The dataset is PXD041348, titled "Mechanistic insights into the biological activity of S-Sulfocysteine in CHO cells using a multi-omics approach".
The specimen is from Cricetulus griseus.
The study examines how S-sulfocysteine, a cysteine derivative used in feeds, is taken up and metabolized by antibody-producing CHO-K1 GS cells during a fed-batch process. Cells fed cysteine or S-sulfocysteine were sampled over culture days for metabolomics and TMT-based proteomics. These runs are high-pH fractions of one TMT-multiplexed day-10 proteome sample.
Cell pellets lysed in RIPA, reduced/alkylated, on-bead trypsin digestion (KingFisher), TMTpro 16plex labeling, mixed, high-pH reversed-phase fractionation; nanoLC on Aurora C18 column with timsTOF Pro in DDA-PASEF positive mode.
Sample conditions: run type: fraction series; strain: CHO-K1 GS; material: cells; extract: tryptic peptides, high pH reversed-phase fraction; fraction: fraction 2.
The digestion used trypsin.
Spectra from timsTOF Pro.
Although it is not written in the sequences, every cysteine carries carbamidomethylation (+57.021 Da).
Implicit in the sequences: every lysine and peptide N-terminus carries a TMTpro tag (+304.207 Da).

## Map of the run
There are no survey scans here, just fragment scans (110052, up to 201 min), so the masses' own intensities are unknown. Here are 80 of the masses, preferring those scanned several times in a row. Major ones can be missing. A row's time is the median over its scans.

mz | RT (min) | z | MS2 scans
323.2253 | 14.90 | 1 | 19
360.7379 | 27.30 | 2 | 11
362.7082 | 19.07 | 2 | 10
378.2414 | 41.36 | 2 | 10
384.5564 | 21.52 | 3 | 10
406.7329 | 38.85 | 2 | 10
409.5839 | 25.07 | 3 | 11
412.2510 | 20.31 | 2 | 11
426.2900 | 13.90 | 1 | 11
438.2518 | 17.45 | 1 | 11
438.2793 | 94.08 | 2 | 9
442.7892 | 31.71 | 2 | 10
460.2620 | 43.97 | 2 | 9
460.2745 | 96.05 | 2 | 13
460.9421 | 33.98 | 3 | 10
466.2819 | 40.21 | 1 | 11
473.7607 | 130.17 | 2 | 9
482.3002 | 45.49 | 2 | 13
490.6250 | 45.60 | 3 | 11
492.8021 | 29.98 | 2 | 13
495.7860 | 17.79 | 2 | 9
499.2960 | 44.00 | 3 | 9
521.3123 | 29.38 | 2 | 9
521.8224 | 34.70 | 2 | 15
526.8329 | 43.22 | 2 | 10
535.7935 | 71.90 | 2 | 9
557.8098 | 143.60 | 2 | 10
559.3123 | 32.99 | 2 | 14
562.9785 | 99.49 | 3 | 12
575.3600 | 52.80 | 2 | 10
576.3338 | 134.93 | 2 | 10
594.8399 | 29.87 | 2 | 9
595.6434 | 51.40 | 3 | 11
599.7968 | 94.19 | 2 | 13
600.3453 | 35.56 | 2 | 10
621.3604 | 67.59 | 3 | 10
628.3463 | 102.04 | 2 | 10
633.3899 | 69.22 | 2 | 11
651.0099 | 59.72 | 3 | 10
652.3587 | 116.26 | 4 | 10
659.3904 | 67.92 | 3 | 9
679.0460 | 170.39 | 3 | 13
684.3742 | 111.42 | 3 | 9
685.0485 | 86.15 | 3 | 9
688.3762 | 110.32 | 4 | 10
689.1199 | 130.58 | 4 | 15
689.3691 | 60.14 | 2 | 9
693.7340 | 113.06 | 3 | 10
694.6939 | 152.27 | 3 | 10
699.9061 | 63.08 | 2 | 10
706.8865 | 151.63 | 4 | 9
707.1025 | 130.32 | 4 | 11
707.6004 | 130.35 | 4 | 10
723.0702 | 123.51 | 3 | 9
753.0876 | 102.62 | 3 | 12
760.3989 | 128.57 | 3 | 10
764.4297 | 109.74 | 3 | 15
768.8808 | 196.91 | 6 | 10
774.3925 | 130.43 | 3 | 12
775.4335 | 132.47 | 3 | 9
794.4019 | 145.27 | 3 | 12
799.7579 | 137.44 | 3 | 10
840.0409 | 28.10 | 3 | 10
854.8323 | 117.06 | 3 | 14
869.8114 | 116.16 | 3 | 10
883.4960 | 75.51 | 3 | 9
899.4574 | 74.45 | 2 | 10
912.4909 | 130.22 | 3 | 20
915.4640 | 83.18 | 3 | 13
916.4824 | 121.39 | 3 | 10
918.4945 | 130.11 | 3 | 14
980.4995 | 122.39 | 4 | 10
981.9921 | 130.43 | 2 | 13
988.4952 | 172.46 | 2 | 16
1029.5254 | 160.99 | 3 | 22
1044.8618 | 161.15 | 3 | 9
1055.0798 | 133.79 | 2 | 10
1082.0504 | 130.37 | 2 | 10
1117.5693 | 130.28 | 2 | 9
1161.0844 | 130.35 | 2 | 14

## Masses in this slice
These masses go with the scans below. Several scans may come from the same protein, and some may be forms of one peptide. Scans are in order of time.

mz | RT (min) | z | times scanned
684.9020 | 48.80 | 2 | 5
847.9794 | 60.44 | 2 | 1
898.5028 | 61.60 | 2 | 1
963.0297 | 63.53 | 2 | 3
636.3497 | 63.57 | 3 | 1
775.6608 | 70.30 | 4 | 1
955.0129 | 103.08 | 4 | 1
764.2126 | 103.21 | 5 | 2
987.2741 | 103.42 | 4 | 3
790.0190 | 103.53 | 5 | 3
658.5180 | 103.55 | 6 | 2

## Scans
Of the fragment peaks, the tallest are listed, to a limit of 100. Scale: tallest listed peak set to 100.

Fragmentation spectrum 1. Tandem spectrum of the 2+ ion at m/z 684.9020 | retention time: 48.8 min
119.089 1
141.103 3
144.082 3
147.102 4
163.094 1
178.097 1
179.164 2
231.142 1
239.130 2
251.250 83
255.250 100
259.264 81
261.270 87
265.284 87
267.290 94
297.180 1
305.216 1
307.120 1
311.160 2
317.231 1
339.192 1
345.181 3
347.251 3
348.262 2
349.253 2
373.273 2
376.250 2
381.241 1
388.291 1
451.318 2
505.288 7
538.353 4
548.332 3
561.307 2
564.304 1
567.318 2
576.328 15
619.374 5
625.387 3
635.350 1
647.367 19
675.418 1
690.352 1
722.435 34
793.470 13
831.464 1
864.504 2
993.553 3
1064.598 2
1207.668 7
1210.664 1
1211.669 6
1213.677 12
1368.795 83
Proposed sequence: AEAAPSSK - fairly high, 90%
Peaks accounted for: 305.216 whole tag, 348.262 a1, 376.250 b1, 451.318 y1, 505.288 b2, 538.353 y2, 548.332 a3, 576.328 b3, 619.374 a4, 625.387 y3, 647.367 b4, 722.435 y4, 793.470 y5, 831.464 b6, 864.504 y6, 993.553 y7, 1368.795 precursor

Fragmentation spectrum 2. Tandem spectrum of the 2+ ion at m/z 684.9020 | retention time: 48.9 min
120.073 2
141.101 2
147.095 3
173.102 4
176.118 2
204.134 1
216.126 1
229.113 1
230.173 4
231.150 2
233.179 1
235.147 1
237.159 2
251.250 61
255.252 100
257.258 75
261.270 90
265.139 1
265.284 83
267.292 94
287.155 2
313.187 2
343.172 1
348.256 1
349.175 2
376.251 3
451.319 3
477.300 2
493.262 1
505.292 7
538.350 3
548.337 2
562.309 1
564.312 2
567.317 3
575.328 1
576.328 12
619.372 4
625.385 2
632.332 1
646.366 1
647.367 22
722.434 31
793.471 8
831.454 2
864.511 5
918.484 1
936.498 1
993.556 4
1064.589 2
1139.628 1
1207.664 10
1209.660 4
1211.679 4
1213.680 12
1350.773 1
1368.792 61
Same precursor as scan 1 and at about the same time. The peaks in common include that scan's b6, y1, y2, y3, y4, y5, y6 and y7.
Proposed sequence: AEAAPSSK - fairly high, 90%
Peaks accounted for: 348.256 a1, 376.251 b1, 451.319 y1, 477.300 a2, 505.292 b2, 538.350 y2, 548.337 a3, 576.328 b3, 619.372 a4, 625.385 y3, 647.367 b4, 722.434 y4, 793.471 y5, 831.454 b6, 864.511 y6, 918.484 b7, 993.556 y7, 1368.792 precursor

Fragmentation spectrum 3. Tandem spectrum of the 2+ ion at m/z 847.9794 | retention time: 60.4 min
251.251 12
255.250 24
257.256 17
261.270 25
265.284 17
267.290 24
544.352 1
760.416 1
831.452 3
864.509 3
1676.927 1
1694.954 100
Proposed sequence: PAASEAPSSAAK - fairly high, 90%
Peaks accounted for: 544.352 b3, 760.416 b5, 831.452 b6, 864.509 y6, 1694.954 precursor

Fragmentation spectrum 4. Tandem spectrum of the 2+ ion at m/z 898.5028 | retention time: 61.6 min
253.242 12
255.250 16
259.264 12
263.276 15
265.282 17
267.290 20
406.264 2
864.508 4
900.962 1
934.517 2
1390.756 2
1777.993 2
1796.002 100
Proposed sequence: TPAASEAPSSAAK - low, 60% / another sequence or form - low, 40%
Peaks accounted for: 406.264 b1, 864.508 y6, 1390.756 y12, 1796.002 precursor

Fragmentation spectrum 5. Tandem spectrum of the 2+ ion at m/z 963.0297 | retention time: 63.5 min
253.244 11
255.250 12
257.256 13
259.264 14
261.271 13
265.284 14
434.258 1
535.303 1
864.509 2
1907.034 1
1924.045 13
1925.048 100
Proposed sequence: ETPAASEAPSSAAK - low, 60% / another sequence or form - low, 40%
Peaks accounted for: 434.258 b1, 535.303 b2, 864.509 y6, 1925.048 precursor

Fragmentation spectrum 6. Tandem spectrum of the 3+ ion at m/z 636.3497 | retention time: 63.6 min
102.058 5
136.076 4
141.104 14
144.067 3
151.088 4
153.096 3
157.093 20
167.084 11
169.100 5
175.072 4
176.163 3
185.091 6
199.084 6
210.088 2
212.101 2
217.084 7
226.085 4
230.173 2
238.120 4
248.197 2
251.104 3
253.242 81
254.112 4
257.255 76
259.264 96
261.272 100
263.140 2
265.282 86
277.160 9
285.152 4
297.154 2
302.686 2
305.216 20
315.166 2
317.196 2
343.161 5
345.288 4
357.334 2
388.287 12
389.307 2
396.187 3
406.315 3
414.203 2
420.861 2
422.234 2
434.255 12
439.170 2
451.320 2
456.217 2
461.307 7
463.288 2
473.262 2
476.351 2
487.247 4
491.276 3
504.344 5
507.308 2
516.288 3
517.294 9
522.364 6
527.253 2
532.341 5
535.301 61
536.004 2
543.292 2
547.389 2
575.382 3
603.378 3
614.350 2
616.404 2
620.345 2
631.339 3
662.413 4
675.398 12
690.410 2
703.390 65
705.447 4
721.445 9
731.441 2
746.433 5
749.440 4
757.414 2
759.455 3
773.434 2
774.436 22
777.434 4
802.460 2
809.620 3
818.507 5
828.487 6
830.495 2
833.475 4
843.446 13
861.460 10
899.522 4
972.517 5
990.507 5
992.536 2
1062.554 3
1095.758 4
Proposed sequence: ETPAASEAPSS(-18.01)AAK - medium, 65% / ETPAASEAPS(-18.01)SAAK - very low, 10% / another sequence or form - very low, 25%
The site of the modification is ambiguous.
Fragments explained for the first candidate: 212.101 int(S(-18.01)AA), 254.112 int(PSS(-18.01)), 396.187 int(PSS(-18.01)AA), 434.255 b1, 451.320 y1, 504.344 y2-H2O, 507.308 a2, 517.294 b2-H2O, 522.364 y2, 535.301 b2, 575.382 y3-H2O, 614.350 b3-H2O, 662.413 y4, 675.398 a4, 703.390 b4, 731.441 y5-H2O, 746.433 a5, 749.440 y5, 774.436 b5, 828.487 y6-H2O, 843.446 b6-H2O, 861.460 b6, 899.522 y7-H2O, 990.507 b7

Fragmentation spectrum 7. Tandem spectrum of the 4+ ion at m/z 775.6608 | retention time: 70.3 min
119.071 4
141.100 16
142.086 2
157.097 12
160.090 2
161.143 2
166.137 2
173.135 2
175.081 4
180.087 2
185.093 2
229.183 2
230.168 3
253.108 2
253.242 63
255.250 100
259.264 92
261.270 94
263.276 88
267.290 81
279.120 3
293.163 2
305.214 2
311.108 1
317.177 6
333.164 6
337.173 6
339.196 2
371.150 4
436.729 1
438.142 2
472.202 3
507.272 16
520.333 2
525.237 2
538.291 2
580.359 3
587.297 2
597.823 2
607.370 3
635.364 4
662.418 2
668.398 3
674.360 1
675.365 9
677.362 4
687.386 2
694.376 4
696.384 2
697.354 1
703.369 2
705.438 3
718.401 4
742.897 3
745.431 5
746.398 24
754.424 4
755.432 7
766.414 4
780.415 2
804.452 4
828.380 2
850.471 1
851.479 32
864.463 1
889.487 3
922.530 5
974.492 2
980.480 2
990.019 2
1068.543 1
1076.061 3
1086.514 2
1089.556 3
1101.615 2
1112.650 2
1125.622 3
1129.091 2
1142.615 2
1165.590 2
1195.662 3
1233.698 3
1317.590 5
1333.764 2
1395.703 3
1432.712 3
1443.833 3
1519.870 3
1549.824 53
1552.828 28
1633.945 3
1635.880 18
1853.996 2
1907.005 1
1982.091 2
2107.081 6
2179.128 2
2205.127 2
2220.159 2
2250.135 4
Proposed sequence: SDPAAPASDSKPSSAEAAPSSKE - fairly high, 90%
Peaks accounted for: 305.214 whole tag, 507.272 b2, 580.359 y2, 675.365 b4, 718.401 a5, 746.398 b5, 754.424 y4, 851.479 y5, 1089.556 b17++, 1129.091 y17++, 1635.880 b11, 1907.005 b14, 2107.081 b16

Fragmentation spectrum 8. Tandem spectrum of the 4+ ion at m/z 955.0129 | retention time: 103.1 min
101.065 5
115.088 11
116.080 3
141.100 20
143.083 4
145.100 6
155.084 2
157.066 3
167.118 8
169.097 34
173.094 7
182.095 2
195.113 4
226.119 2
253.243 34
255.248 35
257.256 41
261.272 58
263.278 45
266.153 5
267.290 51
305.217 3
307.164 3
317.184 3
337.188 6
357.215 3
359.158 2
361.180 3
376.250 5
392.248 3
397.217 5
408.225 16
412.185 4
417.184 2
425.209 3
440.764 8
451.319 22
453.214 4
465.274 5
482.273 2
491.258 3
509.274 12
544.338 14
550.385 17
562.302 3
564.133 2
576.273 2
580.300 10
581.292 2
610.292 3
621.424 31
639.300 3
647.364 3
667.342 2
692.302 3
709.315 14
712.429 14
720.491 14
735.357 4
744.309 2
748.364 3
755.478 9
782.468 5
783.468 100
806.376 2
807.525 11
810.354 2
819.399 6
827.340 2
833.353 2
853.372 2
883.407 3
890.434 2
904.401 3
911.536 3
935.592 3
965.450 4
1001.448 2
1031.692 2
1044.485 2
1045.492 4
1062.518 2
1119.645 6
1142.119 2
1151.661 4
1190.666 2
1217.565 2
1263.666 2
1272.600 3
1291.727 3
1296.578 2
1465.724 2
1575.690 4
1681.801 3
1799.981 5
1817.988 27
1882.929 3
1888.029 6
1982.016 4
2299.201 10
Proposed sequence: APAPAAPPAAATPEPQGEAPPAAATASSEQSVAVK - fairly high, 90%
Peaks accounted for: 337.188 int(PAPA), 357.215 int(SVAV), 376.250 b1, 408.225 int(PAPAA), 412.185 int(EPQG), 451.319 y1, 509.274 int(PPAAAT), 544.338 b3, 550.385 y2, 621.424 y3, 712.429 b5, 720.491 y4, 783.468 b6, 807.525 y5, 935.592 y6, 1119.645 b10, 1151.661 y8, 1263.666 y23++, 1291.727 b12, 1817.988 y16, 1982.016 b19-H2O

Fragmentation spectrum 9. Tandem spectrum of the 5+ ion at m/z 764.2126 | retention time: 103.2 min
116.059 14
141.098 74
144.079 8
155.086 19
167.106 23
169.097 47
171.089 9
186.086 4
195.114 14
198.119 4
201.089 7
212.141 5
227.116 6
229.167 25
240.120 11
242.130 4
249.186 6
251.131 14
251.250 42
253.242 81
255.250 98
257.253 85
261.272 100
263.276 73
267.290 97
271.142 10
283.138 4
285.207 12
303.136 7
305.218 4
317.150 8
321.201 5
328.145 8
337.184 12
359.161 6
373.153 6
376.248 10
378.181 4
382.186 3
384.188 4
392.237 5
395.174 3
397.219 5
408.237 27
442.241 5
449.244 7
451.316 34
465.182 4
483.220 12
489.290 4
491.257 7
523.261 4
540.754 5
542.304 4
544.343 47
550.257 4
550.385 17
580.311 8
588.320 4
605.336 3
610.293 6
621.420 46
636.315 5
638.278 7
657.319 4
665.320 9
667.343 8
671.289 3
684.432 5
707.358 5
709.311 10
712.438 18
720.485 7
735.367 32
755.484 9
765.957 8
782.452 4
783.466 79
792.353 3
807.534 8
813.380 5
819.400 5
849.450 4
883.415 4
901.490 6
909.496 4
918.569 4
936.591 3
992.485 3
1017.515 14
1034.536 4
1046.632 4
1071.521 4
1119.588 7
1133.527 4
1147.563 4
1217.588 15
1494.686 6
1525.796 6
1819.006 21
The same neutral mass as scan 8, at another charge and at about the same time. Recurring here: that scan's b3, b5, b6, y1, y2, y3, y4 and y5.
Proposed sequence: APAPAAPPAAATPEPQGEAPPAAATASSEQSVAVK - fairly high, 90%
Peaks accounted for: 376.248 b1, 451.316 y1, 544.343 b3, 550.385 y2, 621.420 y3, 684.432 a5, 712.438 b5, 720.485 y4, 783.466 b6, 807.534 y5, 909.496 y16++, 918.569 y6-NH3, 1046.632 y7-H2O

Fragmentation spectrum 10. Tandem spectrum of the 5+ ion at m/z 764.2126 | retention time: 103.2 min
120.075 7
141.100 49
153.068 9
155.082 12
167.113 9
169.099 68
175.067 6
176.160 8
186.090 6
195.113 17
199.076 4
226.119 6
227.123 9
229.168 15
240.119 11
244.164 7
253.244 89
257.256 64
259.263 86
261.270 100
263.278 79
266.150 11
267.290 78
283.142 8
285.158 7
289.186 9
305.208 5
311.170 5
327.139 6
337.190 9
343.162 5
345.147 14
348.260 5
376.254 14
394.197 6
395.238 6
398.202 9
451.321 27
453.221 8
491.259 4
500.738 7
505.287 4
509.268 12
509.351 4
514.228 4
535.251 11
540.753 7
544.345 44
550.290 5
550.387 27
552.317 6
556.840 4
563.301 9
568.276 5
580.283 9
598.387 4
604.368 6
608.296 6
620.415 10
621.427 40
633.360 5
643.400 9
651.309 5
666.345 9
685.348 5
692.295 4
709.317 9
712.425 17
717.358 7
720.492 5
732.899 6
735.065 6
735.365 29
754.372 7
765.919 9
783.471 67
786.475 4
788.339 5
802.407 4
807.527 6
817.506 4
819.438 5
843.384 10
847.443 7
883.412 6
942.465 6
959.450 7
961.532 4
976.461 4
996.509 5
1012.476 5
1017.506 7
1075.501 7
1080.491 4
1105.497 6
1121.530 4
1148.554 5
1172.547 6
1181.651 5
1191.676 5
Same precursor as scan 9 and at about the same time. Recurring here: that scan's b3, b5, b6, y1, y2, y3, y4 and y5.
Proposed sequence: APAPAAPPAAATPEPQGEAPPAAATASSEQSVAVK - fairly high, 90%
Peaks accounted for: 348.260 a1, 376.254 b1, 451.321 y1, 544.345 b3, 550.387 y2, 621.427 y3, 712.425 b5, 720.492 y4, 732.899 y12-NH3++, 783.471 b6, 807.527 y5

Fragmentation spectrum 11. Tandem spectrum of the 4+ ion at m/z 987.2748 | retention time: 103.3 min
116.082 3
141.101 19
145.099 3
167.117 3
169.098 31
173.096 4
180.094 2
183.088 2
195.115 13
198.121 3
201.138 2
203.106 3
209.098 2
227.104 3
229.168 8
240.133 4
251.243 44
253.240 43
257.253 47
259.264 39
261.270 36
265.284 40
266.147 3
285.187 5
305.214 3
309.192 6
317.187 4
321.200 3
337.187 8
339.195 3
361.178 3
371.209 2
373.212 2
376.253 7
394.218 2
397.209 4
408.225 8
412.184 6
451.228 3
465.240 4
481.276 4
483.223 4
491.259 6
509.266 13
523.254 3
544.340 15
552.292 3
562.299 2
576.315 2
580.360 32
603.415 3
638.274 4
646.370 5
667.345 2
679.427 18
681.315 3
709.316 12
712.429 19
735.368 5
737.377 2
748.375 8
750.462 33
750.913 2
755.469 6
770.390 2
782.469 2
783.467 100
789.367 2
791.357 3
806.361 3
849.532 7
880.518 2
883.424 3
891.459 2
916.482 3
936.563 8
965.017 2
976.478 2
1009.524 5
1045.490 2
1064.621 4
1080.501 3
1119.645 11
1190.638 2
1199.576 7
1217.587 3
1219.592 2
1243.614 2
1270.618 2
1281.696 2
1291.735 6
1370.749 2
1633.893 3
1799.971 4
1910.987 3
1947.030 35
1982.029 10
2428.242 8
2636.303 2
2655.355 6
Against scan 9, the neutral mass is about 129.04 Da heavier. Recurring here: that scan's b1, b3, b5 and b6. Moved by the same mass: that scan's y1 to 580.360 (y2 here), y2 to 679.427 (y3 here), y3 to 750.462 (y4 here), y4 to 849.532 (y5 here), y5 to 936.563 (y6 here).
Proposed sequence: APAPAAPPAAATPEPQGEAPPAAATASSEQSVAVKE - fairly high, 90%
Peaks accounted for: 240.133 int(APA), 266.147 int(PAP), 305.214 whole tag, 337.187 int(PAPA), 376.253 b1, 408.225 int(PAPAA), 412.184 int(EPQG), 544.340 b3, 580.360 y2, 603.415 int(AVK), 638.274 int(PEPQGE), 679.427 y3, 712.429 b5, 750.462 y4, 755.469 a6, 783.467 b6, 849.532 y5, 880.518 b7, 916.482 y16-H2O++, 936.563 y6, 965.017 y17-H2O++, 1009.524 y18++, 1064.621 y7, 1119.645 b10, 1291.735 b12, 1370.749 b13-H2O, 1799.971 b17, 1910.987 b18-H2O, 1947.030 y17, 1982.029 b19-H2O, 2655.355 y24

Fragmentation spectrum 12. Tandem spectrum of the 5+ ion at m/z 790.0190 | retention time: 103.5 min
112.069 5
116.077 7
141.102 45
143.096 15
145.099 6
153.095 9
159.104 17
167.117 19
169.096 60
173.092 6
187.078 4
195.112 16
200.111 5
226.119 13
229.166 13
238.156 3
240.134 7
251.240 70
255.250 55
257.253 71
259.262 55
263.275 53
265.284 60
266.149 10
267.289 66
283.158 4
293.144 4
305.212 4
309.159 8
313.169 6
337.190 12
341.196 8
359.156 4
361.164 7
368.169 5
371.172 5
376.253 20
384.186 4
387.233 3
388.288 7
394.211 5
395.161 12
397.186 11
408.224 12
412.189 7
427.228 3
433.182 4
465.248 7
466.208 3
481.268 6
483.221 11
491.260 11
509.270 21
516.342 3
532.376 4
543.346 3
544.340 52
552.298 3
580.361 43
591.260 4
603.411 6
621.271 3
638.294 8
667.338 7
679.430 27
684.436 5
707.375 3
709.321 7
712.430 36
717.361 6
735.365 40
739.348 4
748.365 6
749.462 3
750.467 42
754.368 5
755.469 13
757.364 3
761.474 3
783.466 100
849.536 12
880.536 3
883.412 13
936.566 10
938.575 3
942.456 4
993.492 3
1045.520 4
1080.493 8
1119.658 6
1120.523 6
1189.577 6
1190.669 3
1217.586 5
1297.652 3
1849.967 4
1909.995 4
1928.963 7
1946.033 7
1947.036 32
Same neutral mass as scan 11, at another charge and at about the same time. The peaks in common include that scan's b5, b6, y2, y3, y4, y5, y6 and y17.
Proposed sequence: APAPAAPPAAATPEPQGEAPPAAATASSEQSVAVKE - fairly high, 90%
Peaks accounted for: 240.134 int(APA), 266.149 int(PAP), 305.212 whole tag, 376.253 b1, 408.224 int(PAPAA), 483.221 int(PQGEA), 509.270 int(PPAAAT), 516.342 a3, 544.340 b3, 580.361 y2, 603.411 int(AVK), 679.430 y3, 684.436 a5, 712.430 b5, 750.467 y4, 755.469 a6, 783.466 b6, 849.536 y5, 936.566 y6, 1849.967 y16, 1947.036 y17

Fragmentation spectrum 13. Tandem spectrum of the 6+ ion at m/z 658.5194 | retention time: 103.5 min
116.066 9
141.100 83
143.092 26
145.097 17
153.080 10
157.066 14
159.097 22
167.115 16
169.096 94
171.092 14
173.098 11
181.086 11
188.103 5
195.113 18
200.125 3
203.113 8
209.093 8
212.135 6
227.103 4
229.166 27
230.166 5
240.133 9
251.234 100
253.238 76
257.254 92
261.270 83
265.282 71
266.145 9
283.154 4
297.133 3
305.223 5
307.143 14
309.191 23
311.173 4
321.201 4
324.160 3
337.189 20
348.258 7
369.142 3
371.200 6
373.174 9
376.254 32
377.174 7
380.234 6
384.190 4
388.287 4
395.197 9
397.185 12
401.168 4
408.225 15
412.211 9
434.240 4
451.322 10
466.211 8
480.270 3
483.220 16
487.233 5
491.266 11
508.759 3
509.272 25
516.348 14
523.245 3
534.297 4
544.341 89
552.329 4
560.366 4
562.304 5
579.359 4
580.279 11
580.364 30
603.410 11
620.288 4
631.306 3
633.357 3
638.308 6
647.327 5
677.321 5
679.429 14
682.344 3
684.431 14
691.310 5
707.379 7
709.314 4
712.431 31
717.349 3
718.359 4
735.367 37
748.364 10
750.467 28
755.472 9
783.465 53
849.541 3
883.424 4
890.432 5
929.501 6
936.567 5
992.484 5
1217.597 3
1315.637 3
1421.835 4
The same neutral mass as scan 11, at another charge and at about the same time. Shared peaks include that scan's b3, b5, b6, y2, y3, y4, y5 and y6.
Proposed sequence: APAPAAPPAAATPEPQGEAPPAAATASSEQSVAVKE - fairly high, 90%
Peaks accounted for: 348.258 a1, 376.254 b1, 516.348 a3, 544.341 b3, 580.364 y2, 679.429 y3, 684.431 a5, 712.431 b5, 750.467 y4, 755.472 a6, 783.465 b6, 849.541 y5, 936.567 y6

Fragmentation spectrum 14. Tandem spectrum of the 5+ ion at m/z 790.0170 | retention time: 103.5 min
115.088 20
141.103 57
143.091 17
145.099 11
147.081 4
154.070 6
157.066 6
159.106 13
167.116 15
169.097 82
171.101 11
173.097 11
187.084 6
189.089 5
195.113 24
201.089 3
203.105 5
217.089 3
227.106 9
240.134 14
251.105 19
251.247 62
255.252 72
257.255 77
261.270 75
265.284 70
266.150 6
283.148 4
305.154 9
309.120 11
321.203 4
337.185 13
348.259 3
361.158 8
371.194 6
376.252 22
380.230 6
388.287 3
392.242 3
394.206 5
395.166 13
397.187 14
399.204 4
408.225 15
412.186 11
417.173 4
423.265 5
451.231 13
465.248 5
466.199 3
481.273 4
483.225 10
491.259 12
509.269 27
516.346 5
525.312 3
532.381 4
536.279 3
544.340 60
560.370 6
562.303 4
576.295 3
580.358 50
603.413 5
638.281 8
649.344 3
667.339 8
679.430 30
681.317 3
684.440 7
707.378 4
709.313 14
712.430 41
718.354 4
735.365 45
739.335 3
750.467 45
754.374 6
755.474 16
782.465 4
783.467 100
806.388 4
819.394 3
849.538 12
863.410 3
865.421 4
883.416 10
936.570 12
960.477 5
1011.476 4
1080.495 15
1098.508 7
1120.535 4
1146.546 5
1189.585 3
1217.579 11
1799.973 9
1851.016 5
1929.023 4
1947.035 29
The same precursor as scan 12 and at about the same time. The peaks in common include that scan's b5, b6, y2, y3, y4, y5, y6 and y17.
Proposed sequence: APAPAAPPAAATPEPQGEAPPAAATASSEQSVAVKE - fairly high, 90%
Peaks accounted for: 240.134 int(APA), 266.150 int(PAP), 337.185 int(PAPA), 348.259 a1, 376.252 b1, 408.225 int(PAPAA), 509.269 int(PPAAAT), 516.346 a3, 544.340 b3, 580.358 y2, 603.413 int(AVK), 638.281 int(PEPQGE), 679.430 y3, 684.440 a5, 712.430 b5, 750.467 y4, 755.474 a6, 783.467 b6, 849.538 y5, 936.570 y6, 1799.973 b17, 1929.023 b18, 1947.035 y17

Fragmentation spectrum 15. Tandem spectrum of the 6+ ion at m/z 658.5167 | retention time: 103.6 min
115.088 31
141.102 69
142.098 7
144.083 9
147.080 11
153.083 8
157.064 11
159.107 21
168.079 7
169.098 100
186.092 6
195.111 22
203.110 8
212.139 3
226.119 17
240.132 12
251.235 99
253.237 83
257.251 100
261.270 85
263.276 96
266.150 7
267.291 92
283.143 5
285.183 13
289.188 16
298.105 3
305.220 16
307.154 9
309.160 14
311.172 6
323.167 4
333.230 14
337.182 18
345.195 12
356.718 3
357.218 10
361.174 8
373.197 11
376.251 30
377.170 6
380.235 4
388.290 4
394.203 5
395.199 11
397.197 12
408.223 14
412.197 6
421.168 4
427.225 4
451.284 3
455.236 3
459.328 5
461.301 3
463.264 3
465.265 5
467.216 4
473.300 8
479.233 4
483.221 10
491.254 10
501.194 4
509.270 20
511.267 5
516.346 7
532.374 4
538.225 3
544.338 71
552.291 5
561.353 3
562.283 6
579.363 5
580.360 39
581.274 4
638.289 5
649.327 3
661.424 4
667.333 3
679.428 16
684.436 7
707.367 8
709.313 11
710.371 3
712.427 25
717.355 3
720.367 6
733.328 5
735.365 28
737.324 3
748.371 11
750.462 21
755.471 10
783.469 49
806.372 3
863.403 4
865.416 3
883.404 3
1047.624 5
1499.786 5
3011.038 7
The same neutral mass as scan 12, in a different charge state and at about the same time. Shared peaks include that scan's b1, b3, b5, b6, y2, y3 and y4.
Proposed sequence: APAPAAPPAAATPEPQGEAPPAAATASSEQSVAVKE - low, 60% / another sequence or form - low, 40%
Peaks accounted for: 376.251 b1, 473.300 b2, 516.346 a3, 544.338 b3, 580.360 y2, 661.424 y3-H2O, 679.428 y3, 684.436 a5, 712.427 b5, 750.462 y4, 755.471 a6, 783.469 b6

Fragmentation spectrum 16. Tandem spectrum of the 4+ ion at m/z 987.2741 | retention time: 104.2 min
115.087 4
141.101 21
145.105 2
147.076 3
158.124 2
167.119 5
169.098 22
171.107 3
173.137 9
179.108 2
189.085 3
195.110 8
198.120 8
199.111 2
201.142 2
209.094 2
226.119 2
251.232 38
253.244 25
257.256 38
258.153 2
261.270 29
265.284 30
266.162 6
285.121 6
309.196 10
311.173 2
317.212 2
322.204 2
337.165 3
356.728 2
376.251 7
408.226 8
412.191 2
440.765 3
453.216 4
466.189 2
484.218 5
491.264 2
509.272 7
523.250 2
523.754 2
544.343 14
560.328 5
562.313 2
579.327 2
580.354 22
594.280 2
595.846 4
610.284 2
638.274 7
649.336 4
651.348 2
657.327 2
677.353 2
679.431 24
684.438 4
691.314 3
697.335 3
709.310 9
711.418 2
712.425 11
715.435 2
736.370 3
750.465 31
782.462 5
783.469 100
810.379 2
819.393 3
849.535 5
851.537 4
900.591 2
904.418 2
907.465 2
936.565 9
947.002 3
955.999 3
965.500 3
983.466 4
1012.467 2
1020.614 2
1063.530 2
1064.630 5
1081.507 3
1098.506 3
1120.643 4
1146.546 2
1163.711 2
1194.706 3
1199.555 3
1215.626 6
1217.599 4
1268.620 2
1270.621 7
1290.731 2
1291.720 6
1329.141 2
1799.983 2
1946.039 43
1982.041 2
Same precursor as scan 11. The peaks in common include scan 11's b12, b17, y2, y3, y4, y5, y6 and y7.
Proposed sequence: APAPAAPPAAATPEPQGEAPPAAATASSEQSVAVKE - fairly high, 90%
Peaks accounted for: 311.173 int(APAA), 376.251 b1, 408.226 int(PAPAA), 509.272 int(PPAAAT), 544.343 b3, 580.354 y2, 638.274 int(PEPQGE), 679.431 y3, 684.438 a5, 712.425 b5, 750.465 y4, 783.469 b6, 849.535 y5, 936.565 y6, 965.500 y17-NH3++, 1064.630 y7, 1270.621 y23-H2O++, 1291.720 b12, 1799.983 b17, 1982.041 b19-H2O

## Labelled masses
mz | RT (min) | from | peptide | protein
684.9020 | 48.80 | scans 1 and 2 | AEAAPSSK | Brain abundant, membrane attached signal protein 1 (A0A8C2LTY0)
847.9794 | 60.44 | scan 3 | PAASEAPSSAAK | Brain abundant, membrane attached signal protein 1 (A0A8C2LTY0)
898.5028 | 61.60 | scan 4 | TPAASEAPSSAAK (uncertain) | Brain abundant, membrane attached signal protein 1 (A0A8C2LTY0), if the peptide is right
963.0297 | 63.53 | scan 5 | ETPAASEAPSSAAK (uncertain) | Brain abundant, membrane attached signal protein 1 (A0A8C2LTY0), if the peptide is right
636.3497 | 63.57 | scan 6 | ETPAASEAPSS(-18.01)AAK (uncertain) | Brain abundant, membrane attached signal protein 1 (A0A8C2LTY0), if the peptide is right
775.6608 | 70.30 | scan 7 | SDPAAPASDSKPSSAEAAPSSKE | Brain abundant, membrane attached signal protein 1 (A0A8C2LTY0)
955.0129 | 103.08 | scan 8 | APAPAAPPAAATPEPQGEAPPAAATASSEQSVAVK | Brain abundant, membrane attached signal protein 1 (A0A8C2LTY0)
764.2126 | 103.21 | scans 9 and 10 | APAPAAPPAAATPEPQGEAPPAAATASSEQSVAVK | Brain abundant, membrane attached signal protein 1 (A0A8C2LTY0)
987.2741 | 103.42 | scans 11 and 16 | APAPAAPPAAATPEPQGEAPPAAATASSEQSVAVKE | Brain abundant, membrane attached signal protein 1 (A0A8C2LTY0)
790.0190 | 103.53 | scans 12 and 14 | APAPAAPPAAATPEPQGEAPPAAATASSEQSVAVKE | Brain abundant, membrane attached signal protein 1 (A0A8C2LTY0)
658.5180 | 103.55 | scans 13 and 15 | APAPAAPPAAATPEPQGEAPPAAATASSEQSVAVKE | Brain abundant, membrane attached signal protein 1 (A0A8C2LTY0)

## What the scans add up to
- Scans 1, 2, 3, 7, 8, 9, 10, 11, 12, 13, 14 and 16: 5 peptides of Brain abundant, membrane attached signal protein 1 (LOC113833947, A0A8C2LTY0). These scans cover residues 161-183 and 185-232 of its 232 residues. Scans 4, 5, 6 and 15 may belong here too.